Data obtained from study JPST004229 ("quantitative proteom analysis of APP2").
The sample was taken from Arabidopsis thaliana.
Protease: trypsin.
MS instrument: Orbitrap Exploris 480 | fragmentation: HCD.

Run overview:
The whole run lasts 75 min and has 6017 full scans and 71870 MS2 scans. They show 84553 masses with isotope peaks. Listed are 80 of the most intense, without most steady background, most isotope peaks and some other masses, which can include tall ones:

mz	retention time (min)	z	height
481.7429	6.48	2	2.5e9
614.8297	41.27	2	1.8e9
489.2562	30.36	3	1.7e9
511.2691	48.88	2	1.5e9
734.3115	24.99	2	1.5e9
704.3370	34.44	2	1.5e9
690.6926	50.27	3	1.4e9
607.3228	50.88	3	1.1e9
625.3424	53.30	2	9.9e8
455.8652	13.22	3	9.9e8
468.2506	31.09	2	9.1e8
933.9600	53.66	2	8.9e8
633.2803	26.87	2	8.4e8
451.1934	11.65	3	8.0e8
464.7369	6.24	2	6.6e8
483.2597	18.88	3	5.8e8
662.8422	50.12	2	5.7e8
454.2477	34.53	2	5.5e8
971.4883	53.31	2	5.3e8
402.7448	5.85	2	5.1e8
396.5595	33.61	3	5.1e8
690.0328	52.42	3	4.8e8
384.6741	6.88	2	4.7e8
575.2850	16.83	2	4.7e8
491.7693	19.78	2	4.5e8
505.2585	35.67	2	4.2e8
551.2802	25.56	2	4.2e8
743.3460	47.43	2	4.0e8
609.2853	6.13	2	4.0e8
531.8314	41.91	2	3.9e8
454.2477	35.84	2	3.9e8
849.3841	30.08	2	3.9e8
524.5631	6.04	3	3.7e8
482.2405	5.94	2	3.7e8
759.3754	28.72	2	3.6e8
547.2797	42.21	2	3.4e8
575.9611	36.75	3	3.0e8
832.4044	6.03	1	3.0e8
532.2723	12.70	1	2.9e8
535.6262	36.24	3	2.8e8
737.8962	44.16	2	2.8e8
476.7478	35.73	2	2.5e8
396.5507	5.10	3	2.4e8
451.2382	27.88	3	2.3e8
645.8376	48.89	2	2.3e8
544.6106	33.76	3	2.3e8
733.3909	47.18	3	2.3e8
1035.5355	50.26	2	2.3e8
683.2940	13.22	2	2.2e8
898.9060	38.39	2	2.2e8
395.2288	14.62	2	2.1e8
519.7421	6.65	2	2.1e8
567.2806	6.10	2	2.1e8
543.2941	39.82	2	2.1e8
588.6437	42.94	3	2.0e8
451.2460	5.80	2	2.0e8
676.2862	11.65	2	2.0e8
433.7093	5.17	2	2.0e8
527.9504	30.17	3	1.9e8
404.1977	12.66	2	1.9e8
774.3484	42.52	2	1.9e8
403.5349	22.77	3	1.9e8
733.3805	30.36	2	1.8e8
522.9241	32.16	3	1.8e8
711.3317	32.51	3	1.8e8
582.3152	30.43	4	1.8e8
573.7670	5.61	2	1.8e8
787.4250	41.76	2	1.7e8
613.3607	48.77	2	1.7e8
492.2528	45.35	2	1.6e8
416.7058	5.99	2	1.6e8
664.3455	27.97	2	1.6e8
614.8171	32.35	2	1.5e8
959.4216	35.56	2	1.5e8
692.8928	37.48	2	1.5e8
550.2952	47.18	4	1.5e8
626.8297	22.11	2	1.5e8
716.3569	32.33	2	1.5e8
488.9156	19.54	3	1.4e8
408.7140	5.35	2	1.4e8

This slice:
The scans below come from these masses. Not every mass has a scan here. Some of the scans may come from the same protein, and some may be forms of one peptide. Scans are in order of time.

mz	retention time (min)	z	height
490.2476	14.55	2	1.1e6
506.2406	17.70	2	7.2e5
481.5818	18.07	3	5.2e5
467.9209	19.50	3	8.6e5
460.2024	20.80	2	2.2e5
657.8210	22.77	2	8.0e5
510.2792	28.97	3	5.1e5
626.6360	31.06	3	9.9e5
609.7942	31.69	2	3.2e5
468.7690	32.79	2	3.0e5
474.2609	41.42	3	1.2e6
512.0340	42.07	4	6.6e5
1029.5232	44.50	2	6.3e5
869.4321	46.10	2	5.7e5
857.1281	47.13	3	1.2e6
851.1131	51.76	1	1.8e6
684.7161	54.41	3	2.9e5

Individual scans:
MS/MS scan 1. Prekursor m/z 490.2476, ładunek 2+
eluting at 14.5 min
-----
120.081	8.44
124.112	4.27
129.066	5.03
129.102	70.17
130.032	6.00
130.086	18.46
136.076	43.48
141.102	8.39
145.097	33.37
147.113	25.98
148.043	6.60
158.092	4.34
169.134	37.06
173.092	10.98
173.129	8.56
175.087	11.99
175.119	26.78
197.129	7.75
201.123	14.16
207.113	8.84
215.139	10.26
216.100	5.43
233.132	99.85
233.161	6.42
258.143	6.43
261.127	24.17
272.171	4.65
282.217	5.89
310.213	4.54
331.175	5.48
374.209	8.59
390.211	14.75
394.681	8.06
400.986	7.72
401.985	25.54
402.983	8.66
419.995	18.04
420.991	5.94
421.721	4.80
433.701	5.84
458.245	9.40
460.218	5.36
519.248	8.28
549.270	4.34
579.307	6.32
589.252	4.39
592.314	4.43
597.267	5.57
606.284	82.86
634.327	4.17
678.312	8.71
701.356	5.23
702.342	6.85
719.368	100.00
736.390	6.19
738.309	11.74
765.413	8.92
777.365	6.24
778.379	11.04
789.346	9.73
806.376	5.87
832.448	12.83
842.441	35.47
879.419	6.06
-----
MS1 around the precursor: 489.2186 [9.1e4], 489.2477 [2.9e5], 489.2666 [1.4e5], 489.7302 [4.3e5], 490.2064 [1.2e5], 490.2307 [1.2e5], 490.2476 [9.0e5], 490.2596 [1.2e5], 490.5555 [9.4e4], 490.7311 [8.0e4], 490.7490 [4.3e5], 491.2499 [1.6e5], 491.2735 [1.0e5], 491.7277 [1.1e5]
Peaks accounted for: y1 +R (175.119), y3 +TN (390.211), y4 +E (519.248), y5 +S (606.284), y6 +I (719.368), y7 +I (832.448), b2 +M[Oxidation]I (261.127), b3 +I (374.209), y1-NH3 (158.092), y5-NH3 (589.252), y6-H2O (701.356), y6-NH3 (702.342), b2-CH4SO (197.129), b3-CH4SO (310.213), a2 (233.132), p-CH4SO++ (458.245)
Candidate: M[Oxidation]IISETNR
Estimated confidence: 0.99
From: Small ribosomal subunit protein eS10y (RPS10B, Q9FFS8)

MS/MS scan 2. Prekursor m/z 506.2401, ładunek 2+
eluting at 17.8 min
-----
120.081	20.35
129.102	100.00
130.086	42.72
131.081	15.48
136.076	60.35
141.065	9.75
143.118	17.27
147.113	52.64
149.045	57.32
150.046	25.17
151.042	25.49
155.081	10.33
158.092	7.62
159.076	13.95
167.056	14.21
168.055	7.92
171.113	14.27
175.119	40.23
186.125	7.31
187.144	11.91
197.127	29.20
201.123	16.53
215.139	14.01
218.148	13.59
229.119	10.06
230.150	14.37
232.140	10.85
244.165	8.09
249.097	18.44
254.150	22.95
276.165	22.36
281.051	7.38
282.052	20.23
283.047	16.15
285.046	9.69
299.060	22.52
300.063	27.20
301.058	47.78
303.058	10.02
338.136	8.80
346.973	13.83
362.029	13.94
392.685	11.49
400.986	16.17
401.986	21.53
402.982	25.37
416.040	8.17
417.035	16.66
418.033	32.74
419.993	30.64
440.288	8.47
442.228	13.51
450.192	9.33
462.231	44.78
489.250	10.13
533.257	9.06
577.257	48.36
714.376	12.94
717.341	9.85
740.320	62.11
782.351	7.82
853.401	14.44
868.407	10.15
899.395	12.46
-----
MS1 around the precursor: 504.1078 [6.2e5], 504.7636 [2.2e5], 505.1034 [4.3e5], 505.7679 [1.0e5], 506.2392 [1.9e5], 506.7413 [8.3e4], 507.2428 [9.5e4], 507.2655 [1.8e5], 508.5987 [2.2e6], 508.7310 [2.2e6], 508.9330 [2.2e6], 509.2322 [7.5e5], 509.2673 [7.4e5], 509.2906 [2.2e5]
Peaks accounted for: y1 +R (175.119), y2 +T (276.165), y4 +GE (462.231), y5 +D (577.257), y6 +Y (740.320), y7 +L (853.401), b2 +GT (159.076), y1-NH3 (158.092), b2-H2O (141.065), b3-H2O (254.150), a2 (131.081), a3 (244.165), imm Y (136.076)
Candidate: GTLYDGETR
Estimated confidence: 0.99
From: GroES-like zinc-binding alcohol dehydrogenase family protein (HER2, F4KAS6)

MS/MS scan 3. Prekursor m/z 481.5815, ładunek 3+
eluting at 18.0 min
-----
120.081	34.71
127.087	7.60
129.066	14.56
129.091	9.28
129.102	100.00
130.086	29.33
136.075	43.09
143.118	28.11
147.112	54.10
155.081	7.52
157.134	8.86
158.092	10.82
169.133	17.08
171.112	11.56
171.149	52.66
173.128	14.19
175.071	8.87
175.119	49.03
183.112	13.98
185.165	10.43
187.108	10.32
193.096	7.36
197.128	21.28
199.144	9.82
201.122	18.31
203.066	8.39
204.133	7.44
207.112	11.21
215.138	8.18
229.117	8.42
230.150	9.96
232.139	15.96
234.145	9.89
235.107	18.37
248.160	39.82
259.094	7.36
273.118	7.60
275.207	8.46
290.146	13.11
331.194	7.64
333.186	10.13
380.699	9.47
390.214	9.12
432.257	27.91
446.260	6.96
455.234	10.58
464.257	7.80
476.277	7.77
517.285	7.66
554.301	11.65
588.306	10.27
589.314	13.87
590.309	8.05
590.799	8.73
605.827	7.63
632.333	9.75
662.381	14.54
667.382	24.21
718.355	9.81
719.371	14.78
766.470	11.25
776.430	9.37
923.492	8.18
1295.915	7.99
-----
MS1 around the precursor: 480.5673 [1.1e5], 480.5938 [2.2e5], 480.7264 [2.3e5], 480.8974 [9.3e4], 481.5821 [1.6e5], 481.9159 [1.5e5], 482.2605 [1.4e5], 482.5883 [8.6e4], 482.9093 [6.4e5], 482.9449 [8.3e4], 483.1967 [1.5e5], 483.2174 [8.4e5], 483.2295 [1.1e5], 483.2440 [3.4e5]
Peaks accounted for: y1 +K (147.112), y2 +K (275.207), y4 +SN (476.277), y6 +SV (662.381), y7 +N (776.430), y8 +F (923.492), b2 +VV (199.144), y1-H2O (129.102), y1-NH3 (130.086), a2 (171.149), imm F (120.081)
Candidate: VVSSM[Oxidation]FNSVSNKK
Estimated confidence: 0.99
From: UDP-glucose 6-dehydrogenase 2 (UGD2, Q9LIA8)

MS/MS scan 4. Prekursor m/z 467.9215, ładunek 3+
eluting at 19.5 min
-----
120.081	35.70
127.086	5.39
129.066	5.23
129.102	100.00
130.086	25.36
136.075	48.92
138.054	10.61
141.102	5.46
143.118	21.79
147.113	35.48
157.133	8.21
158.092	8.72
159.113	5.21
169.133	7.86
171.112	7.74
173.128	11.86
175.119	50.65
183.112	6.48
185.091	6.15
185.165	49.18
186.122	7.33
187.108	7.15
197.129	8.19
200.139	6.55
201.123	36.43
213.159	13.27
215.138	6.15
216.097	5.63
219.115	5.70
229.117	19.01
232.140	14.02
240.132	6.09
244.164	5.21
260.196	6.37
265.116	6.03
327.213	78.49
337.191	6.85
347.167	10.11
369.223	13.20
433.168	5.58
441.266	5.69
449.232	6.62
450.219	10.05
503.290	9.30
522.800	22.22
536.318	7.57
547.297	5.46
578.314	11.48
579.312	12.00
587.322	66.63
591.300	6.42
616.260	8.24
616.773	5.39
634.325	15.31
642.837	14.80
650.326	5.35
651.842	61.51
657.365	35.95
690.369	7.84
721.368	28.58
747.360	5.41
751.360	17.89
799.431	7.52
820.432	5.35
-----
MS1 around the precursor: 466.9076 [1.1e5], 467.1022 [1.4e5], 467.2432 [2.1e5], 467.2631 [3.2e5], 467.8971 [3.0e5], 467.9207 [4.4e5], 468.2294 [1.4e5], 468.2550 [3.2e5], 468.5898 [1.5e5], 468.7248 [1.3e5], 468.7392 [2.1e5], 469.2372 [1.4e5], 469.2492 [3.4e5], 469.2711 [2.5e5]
Peaks accounted for: y1 +R (175.119), y3 +PP (369.223), y5++ +KR (327.213), y7++ +LD (441.266), y8++ +Y (522.800), y9++ +E (587.322), y10++ +E (651.842), b2 +VE (229.117), y1-NH3 (158.092), y9-H2O++ (578.314), y10-H2O++ (642.837), a2 (201.123), imm Y (136.075)
Candidate: VEEYLDKRPPR
Estimated confidence: 0.99
From: Phosphoserine phosphatase, chloroplastic (PSP, O82796)

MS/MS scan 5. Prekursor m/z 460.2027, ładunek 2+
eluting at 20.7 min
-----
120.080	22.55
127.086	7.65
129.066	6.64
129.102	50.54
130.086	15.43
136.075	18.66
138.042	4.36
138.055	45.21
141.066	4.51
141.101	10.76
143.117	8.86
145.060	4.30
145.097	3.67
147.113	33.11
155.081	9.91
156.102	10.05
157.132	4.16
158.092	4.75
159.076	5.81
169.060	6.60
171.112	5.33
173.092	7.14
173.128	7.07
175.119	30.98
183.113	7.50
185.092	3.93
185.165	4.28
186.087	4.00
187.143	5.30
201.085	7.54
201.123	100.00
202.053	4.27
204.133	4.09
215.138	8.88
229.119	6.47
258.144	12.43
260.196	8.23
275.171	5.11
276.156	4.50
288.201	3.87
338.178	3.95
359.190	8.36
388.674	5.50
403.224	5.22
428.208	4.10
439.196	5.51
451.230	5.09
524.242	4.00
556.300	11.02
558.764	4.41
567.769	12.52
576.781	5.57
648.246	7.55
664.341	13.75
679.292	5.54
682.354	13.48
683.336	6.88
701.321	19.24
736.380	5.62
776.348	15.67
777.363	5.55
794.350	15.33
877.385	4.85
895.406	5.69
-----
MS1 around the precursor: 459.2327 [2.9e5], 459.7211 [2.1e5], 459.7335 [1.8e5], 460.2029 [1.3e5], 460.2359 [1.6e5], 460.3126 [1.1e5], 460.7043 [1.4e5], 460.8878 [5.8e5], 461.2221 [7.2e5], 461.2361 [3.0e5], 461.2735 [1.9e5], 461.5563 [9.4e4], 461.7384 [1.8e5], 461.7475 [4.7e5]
Peaks accounted for: y1 +R (175.119), y3 +FE (451.230), y5 +SY (701.321), y1-NH3 (158.092), b2-CH4SO (155.081), imm F (120.080), imm Y (136.075)
Candidate: AM[Oxidation]SYFER
Estimated confidence: 0.90
From: Tetratricopeptide repeat (TPR)-like superfamily protein (AN1_LOCUS497, A0A654E862)

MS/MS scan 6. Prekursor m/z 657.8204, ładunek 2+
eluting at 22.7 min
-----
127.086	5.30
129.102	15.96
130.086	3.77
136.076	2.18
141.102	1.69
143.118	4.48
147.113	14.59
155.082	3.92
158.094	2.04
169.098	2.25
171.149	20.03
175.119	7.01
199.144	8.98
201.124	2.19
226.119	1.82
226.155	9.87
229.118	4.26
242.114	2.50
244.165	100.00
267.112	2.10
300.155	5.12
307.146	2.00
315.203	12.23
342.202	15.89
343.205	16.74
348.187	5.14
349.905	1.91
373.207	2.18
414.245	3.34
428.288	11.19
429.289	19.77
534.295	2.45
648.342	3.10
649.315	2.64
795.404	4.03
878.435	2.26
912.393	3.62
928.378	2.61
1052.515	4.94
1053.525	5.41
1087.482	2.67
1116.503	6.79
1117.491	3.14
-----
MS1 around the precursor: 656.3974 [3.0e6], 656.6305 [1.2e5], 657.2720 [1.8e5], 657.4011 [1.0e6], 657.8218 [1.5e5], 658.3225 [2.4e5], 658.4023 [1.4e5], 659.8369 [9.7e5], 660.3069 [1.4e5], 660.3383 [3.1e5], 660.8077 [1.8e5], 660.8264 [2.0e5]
Relative to scan 3, the neutral mass is about 128.10 Da lighter. Recurring here: scan 3's b2 and y1. Moved by the same mass: that scan's y4 to 348.187 (y3 here), y6 to 534.295 (y5 here), y7 to 648.342 (y6 here), y8 to 795.404 (y7 here).
Peaks accounted for: y1 +K (147.113), y3 +SN (348.187), y5 +SV (534.295), y6 +N (648.342), y7 +F (795.404), y10 +SSM[Oxidation] (1116.503), b2 +VV (199.144), b4 +SS (373.207), y1-H2O (129.102), y1-NH3 (130.086), y8-CH4SO (878.435), a2 (171.149), p-NH3++ (649.315)
Candidate: VVSSM[Oxidation]FNSVSNK
Estimated confidence: 0.99
From: UDP-glucose 6-dehydrogenase 2 (UGD2, Q9LIA8)

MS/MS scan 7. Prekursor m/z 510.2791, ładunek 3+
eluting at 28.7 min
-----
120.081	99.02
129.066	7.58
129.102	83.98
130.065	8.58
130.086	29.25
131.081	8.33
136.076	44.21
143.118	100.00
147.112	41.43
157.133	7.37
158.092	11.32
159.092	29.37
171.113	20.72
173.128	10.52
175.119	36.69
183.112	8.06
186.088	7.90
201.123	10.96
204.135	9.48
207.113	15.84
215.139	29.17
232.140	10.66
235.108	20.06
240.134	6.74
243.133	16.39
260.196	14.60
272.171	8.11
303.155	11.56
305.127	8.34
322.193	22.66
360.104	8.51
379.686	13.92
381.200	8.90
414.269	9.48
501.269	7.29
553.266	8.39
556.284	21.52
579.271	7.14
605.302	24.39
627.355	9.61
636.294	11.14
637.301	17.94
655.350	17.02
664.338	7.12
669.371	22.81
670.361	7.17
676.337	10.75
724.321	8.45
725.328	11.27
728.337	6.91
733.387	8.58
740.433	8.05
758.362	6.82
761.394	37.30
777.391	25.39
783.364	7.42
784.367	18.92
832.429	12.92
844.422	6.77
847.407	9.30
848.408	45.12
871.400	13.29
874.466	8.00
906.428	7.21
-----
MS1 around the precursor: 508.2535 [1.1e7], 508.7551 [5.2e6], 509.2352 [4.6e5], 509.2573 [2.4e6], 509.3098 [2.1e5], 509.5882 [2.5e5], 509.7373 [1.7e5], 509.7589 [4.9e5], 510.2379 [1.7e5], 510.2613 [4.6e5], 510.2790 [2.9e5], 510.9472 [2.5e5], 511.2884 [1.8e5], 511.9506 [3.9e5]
Peaks accounted for: y1 +R (175.119), y2 +P (272.171), y4 +QT (501.269), y5 +Y (664.338), y6 +P (761.394), y6++ (381.200), y7 +L (874.466), b5 (556.284), b6 +V (655.350), y1-NH3 (158.092), a6 (627.355), imm Y (136.076)
Candidate: RPSNTVLPYQTPR
Estimated confidence: 0.99
From: Calcium-dependent protein kinase 11 (CPK11, Q39016)

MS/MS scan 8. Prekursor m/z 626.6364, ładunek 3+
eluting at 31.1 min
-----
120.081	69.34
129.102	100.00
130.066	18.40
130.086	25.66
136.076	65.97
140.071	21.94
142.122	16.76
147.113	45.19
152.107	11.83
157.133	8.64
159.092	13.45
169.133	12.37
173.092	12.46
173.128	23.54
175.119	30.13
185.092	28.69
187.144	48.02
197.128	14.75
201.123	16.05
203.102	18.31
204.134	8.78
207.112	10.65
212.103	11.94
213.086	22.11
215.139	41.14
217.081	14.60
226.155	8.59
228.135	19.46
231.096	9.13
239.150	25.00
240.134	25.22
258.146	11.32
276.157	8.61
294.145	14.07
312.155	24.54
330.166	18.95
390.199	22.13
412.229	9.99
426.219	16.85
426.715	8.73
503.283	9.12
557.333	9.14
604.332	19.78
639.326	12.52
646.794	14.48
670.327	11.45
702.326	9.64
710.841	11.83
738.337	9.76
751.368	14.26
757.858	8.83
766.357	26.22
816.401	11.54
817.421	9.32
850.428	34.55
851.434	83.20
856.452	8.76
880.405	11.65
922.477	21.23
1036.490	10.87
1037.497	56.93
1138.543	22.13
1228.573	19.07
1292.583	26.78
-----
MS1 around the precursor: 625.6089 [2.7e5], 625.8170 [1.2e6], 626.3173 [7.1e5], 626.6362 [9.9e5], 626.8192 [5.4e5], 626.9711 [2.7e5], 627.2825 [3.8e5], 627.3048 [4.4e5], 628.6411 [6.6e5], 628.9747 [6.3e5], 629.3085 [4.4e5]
Peaks accounted for: y1 +K (147.113), y2 +E (276.157), y3 +N (390.199), y4 +L (503.283), y5 +T (604.332), y6 +M[Oxidation] (751.368), y7 +E (880.405), y10 +PWE (1292.583), y10++ (646.794), y11++ +K (710.841), b2 +ET (231.096), b3 +V (330.166), y1-H2O (129.102), y1-NH3 (130.086), y2-H2O (258.146), y2-NH3++ (130.066), y11-NH3++ (702.326), y12-NH3++ (766.357), b2-H2O (213.086), b3-H2O (312.155), b7-H2O (851.434), b7-H2O++ (426.219), b7-NH3++ (426.715), a2 (203.102), imm W (159.092)
Candidate: ETVQKPWEEM[Oxidation]TLNEK
Estimated confidence: 0.99
From: Transmembrane protein (Q8LDU3)

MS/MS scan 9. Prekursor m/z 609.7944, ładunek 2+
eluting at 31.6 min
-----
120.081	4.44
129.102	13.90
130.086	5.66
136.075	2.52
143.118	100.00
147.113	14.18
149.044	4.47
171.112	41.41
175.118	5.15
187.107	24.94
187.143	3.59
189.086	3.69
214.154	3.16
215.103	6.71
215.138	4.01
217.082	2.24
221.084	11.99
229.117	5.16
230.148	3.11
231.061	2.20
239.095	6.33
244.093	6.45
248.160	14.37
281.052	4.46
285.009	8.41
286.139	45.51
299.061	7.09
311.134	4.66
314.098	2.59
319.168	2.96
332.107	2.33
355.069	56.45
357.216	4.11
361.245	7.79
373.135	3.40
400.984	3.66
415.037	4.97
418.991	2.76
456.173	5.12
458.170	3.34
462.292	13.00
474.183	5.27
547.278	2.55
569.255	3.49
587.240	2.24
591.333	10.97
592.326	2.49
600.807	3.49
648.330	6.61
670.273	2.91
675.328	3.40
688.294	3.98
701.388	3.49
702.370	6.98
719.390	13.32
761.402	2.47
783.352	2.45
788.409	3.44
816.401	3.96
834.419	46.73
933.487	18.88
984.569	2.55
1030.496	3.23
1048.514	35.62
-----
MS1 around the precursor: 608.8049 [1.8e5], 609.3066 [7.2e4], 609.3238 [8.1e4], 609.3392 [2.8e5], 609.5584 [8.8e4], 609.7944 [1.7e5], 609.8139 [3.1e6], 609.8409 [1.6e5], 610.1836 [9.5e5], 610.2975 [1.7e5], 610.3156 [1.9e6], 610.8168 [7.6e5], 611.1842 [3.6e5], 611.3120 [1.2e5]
Peaks accounted for: y1 +R (175.118), y3 +SG (319.168), y5 +EV (547.278), y6 +T (648.330), y7 +I (761.402), b3 +[Gln->pyro-Glu]-QAQ (311.134), b4 +M[Oxidation] (458.170)
Candidate: [Gln->pyro-Glu]-QAQM[Oxidation]ITEVSGR
Estimated confidence: 0.90
From: V-type proton ATPase subunit a3 (VHA-a3, Q8W4S4)

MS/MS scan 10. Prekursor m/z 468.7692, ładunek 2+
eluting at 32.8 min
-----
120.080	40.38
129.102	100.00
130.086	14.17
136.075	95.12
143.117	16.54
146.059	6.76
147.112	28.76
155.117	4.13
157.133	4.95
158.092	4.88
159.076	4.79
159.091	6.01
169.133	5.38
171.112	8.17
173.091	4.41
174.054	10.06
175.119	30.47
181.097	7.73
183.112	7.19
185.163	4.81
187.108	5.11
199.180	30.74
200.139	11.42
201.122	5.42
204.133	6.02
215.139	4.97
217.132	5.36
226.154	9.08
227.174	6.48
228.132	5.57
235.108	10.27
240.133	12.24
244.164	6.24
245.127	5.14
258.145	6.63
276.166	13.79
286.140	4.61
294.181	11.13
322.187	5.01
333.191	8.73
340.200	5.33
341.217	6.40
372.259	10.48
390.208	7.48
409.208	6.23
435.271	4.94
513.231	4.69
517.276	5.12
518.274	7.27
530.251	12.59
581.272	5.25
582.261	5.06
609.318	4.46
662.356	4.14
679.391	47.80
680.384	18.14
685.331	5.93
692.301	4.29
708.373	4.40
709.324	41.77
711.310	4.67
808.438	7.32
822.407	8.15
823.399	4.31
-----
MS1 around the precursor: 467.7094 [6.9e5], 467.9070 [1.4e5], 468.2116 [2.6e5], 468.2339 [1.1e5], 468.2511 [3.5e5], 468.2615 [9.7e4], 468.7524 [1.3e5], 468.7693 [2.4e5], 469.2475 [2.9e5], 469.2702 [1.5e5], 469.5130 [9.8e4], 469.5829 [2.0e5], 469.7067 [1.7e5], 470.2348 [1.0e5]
Peaks accounted for: y1 +R (175.119), y2 +F (322.187), y3 +I (435.271), y5 +PF (679.391), y5++ (340.200), y6 +E (808.438), b2 +KE (258.145), y1-NH3 (158.092), b2-H2O (240.133), imm F (120.080)
Candidate: KEPFIFR
Estimated confidence: 0.95
From: Glutathione S-transferase F7 (GSTF7, Q9SRY5)

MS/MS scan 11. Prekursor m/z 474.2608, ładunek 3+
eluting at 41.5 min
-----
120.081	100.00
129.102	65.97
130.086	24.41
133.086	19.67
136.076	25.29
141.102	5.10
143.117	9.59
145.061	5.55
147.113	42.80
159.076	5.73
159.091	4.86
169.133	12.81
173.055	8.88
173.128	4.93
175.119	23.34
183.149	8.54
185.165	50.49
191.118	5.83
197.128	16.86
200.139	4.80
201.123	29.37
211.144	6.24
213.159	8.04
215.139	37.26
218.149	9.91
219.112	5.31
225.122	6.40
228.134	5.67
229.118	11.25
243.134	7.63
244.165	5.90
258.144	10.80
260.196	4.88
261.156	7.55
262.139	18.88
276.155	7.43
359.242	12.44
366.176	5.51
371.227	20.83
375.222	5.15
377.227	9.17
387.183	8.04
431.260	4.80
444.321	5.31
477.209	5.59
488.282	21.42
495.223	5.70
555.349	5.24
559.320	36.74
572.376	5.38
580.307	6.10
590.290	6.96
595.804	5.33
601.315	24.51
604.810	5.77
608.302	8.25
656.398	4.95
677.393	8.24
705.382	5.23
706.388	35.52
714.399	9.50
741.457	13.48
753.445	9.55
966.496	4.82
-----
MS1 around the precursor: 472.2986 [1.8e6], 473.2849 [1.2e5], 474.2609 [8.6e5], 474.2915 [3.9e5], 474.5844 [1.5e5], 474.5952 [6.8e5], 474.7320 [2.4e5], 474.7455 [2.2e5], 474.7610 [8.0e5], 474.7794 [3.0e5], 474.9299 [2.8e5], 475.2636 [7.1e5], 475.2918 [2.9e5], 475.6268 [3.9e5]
Peaks accounted for: y1 +K (147.113), y2 +E (276.155), y5 +PVE (601.315), y6 +L (714.399), y8 +DH (966.496), y10++ +EL (604.810), b2 +LV (213.159), y1-H2O (129.102), y1-NH3 (130.086), y2-H2O (258.144), y3-H2O (387.183), y10-H2O++ (595.804), a2 (185.165), internal LDH (366.176)
Candidate: LVELDHLPVEEK
Estimated confidence: 0.99
From: fructose-bisphosphatase (At5g64380, A0A1S5M0M6)

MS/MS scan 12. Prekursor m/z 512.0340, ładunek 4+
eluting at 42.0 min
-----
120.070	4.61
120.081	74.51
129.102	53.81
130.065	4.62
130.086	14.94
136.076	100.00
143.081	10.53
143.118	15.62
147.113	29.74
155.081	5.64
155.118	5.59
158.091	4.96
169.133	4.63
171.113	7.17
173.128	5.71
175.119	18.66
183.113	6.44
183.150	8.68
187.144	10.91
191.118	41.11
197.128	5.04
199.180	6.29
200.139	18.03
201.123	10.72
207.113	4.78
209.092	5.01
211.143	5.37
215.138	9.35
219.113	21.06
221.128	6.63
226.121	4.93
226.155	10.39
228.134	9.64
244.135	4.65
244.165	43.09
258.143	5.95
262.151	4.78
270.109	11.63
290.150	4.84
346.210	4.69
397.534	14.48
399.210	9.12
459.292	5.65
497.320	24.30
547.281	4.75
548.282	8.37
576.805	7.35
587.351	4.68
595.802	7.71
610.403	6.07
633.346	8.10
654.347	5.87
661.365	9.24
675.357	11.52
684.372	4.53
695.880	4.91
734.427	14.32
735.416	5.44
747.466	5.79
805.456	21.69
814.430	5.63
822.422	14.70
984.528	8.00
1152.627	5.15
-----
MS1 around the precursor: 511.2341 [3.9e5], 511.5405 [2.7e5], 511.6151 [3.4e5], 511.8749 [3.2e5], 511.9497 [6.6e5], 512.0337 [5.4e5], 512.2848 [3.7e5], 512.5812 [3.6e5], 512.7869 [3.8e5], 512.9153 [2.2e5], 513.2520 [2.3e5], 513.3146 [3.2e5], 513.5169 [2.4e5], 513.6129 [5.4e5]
Peaks accounted for: y1 +K (147.113), y2 +P (244.165), y4 +PR (497.320), y5 +I (610.403), y6 +H (747.466), y9 +EEF (1152.627), y9++ (576.805), y10++ +I (633.346), y1-H2O (129.102), y1-NH3 (130.086), y2-H2O (226.155), y11-NH3++ (675.357), b2-H2O (209.092), b4-H2O++ (226.121), b5-H2O (548.282), b6-H2O (661.365), b14-H2O++ (814.430), imm F (120.081)
Candidate: EPNKPLTIEEFHIPRPK
Estimated confidence: 0.90
From: GroES-like zinc-binding alcohol dehydrogenase family protein (HER2, F4KAS6)

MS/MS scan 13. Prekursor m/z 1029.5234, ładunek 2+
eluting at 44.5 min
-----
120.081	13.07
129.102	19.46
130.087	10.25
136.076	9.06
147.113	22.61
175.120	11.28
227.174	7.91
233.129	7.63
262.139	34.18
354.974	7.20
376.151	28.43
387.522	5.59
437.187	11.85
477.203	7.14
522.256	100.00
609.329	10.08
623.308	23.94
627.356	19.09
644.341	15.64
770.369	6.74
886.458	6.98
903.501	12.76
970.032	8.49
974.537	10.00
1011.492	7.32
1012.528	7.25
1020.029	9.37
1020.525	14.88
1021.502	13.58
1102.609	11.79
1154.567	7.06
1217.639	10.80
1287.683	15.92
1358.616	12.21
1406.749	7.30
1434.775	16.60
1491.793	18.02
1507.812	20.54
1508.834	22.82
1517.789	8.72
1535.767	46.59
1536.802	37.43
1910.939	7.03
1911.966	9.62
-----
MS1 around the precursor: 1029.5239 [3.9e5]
Peaks accounted for: none
Candidate: no confident match

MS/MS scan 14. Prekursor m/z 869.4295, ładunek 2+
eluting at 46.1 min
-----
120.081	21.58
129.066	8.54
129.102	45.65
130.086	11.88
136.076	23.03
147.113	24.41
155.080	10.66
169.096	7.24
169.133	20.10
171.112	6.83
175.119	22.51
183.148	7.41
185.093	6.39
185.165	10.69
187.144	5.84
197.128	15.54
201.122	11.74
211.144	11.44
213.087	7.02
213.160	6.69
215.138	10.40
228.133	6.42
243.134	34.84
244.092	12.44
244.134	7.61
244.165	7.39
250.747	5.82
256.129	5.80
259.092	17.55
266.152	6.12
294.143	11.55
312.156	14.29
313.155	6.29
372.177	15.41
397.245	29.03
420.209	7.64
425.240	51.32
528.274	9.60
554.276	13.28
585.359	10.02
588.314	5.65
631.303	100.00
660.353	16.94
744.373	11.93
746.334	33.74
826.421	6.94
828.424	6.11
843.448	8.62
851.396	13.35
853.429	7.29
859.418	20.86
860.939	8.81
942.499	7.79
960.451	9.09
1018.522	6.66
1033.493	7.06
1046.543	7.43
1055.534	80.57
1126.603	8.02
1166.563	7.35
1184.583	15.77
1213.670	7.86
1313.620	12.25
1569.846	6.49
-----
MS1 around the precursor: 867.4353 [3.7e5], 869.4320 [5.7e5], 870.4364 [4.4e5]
Peaks accounted for: y1 +K (147.113), y4 +SGE (420.209), y6 +PN (631.303), y7 +D (746.334), y8 +I (859.418), y10 +PV (1055.534), y10++ (528.274), y11 +E (1184.583), y12 +E (1313.620), b2 +[Gln->pyro-Glu]-QT (213.087), b3 +V (312.156), b4 +I (425.240), b5 +E (554.276), y1-H2O (129.102), y1-NH3 (130.086), y11-H2O (1166.563), b3-H2O (294.143), a2 (185.093), a4 (397.245), internal PV-CO (169.133), internal VI-CO (185.165), internal PV (197.128), internal TV (201.122), internal VI (213.160), internal IE-CO (215.138), internal IE (243.134), internal EE (259.092), internal IEE (372.177)
Candidate: [Gln->pyro-Glu]-QTVIEEPVIDPNSGEK
Estimated confidence: 0.99
From: V-type proton ATPase subunit a3 (VHA-a3, Q8W4S4)

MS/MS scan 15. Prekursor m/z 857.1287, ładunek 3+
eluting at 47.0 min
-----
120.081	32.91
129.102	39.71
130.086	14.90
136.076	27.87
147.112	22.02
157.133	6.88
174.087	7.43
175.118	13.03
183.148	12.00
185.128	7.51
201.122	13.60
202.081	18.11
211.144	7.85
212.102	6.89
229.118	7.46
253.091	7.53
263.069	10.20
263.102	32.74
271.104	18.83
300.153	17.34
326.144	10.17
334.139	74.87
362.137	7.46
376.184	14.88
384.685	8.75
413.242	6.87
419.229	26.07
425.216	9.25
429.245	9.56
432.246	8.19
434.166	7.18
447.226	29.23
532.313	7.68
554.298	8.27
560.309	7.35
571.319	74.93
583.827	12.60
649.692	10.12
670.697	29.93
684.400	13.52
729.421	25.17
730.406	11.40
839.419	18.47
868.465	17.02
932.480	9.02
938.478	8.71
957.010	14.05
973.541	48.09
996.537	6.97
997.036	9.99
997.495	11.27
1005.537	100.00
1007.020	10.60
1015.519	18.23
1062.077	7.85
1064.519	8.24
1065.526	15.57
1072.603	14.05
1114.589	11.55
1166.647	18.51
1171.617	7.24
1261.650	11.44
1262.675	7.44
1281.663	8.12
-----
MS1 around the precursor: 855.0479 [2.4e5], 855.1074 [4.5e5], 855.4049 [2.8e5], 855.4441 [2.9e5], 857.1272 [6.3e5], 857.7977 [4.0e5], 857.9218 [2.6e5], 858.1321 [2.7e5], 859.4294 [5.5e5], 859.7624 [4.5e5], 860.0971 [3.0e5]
Peaks accounted for: y1 +K (147.112), y4 +VAD (432.246), y7 +PTV (729.421), y11 (1072.603), y20++ (957.010), y21++ +P (1005.537), y22++ +L (1062.077), b2 +FD (263.102), b3 +A (334.139), b4 +I (447.226), b5 +L (560.309), y1-H2O (129.102), y1-NH3 (130.086), y21-CH4SO++ (973.541), y21-H2O++ (996.537), y21-NH3++ (997.036), a4 (419.229), a5 (532.313), internal DAI (300.153), internal DAIL (413.242), imm F (120.081)
Candidate: FDAILPPGQGAIM[Oxidation]AVGASKPTVVADK
Estimated confidence: 0.90
From: Dihydrolipoyllysine-residue acetyltransferase component 4 of pyruvate dehydrogenase complex, chloroplastic (LTA2, Q9SQI8)

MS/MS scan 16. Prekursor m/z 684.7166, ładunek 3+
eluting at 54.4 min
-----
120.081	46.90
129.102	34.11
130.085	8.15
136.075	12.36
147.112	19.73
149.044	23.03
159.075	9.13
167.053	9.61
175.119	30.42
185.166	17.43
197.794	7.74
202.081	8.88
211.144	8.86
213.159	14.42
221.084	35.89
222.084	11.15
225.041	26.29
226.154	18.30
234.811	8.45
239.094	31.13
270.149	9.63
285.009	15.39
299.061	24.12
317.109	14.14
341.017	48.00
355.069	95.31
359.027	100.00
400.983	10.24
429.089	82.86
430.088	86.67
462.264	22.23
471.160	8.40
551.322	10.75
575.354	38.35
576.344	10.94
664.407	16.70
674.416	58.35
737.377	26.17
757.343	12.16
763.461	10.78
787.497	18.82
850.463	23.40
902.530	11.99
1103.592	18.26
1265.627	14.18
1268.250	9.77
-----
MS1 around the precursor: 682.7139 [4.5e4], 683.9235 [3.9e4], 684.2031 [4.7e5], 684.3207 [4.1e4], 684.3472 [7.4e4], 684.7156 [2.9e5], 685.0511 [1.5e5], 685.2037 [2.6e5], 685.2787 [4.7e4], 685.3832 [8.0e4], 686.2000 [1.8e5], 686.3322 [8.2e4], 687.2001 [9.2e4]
Peaks accounted for: y1 +R (175.119), y4 +SSL (462.264), y5 +L (575.354), y6 +V (674.416), y7 +I (787.497), y8 +D (902.530), y10 +SN (1103.592), b7 (737.377), b8 +I (850.463), b12 (1265.627), a2 (159.075), internal SND (317.109)
Candidate: DAPKPLDIVSNDIVLSSLR
Estimated confidence: 0.99
From: fructose-bisphosphatase (At5g64380, A0A1S5M0M6)

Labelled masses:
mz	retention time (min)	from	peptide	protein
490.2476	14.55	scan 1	M[Oxidation]IISETNR	RPS10B
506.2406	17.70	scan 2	GTLYDGETR	HER2
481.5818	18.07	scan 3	VVSSM[Oxidation]FNSVSNKK	UGD2
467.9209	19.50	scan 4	VEEYLDKRPPR	PSP
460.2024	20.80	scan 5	AM[Oxidation]SYFER	Tetratricopeptide repeat (TPR)-like superfamily protein (A0A654E862)
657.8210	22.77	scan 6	VVSSM[Oxidation]FNSVSNK	UGD2
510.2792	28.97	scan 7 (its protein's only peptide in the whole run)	RPSNTVLPYQTPR	CPK11 (rests on one peptide)
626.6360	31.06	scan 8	ETVQKPWEEM[Oxidation]TLNEK	Transmembrane protein (Q8LDU3)
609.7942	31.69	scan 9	[Gln->pyro-Glu]-QAQM[Oxidation]ITEVSGR	VHA-a3
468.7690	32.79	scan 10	KEPFIFR	GSTF7
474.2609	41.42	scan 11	LVELDHLPVEEK	fructose-bisphosphatase (A0A1S5M0M6)
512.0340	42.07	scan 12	EPNKPLTIEEFHIPRPK	HER2
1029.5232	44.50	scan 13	unknown	-
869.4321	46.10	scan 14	[Gln->pyro-Glu]-QTVIEEPVIDPNSGEK	VHA-a3
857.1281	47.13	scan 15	FDAILPPGQGAIM[Oxidation]AVGASKPTVVADK	LTA2
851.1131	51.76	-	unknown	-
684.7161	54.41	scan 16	DAPKPLDIVSNDIVLSSLR	fructose-bisphosphatase (A0A1S5M0M6)

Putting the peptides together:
- Scans 2 and 12: 2 peptides of GroES-like zinc-binding alcohol dehydrogenase family protein (HER2, F4KAS6). These scans cover residues 63-79 and 174-182 of its 427 residues.
- Scans 3 and 6: 2 peptides of UDP-glucose 6-dehydrogenase 2 (UGD2, Q9LIA8). These scans cover residues 314-326 of its 480 residues.
- Scans 9 and 14: 2 peptides of V-type proton ATPase subunit a3 (VHA-a3, Q8W4S4). These scans cover residues 222-237 and 277-287 of its 821 residues.
- Scans 11 and 16: 2 peptides of fructose-bisphosphatase (At5g64380, A0A1S5M0M6). These scans cover residues 130-148 and 202-213 of its 404 residues.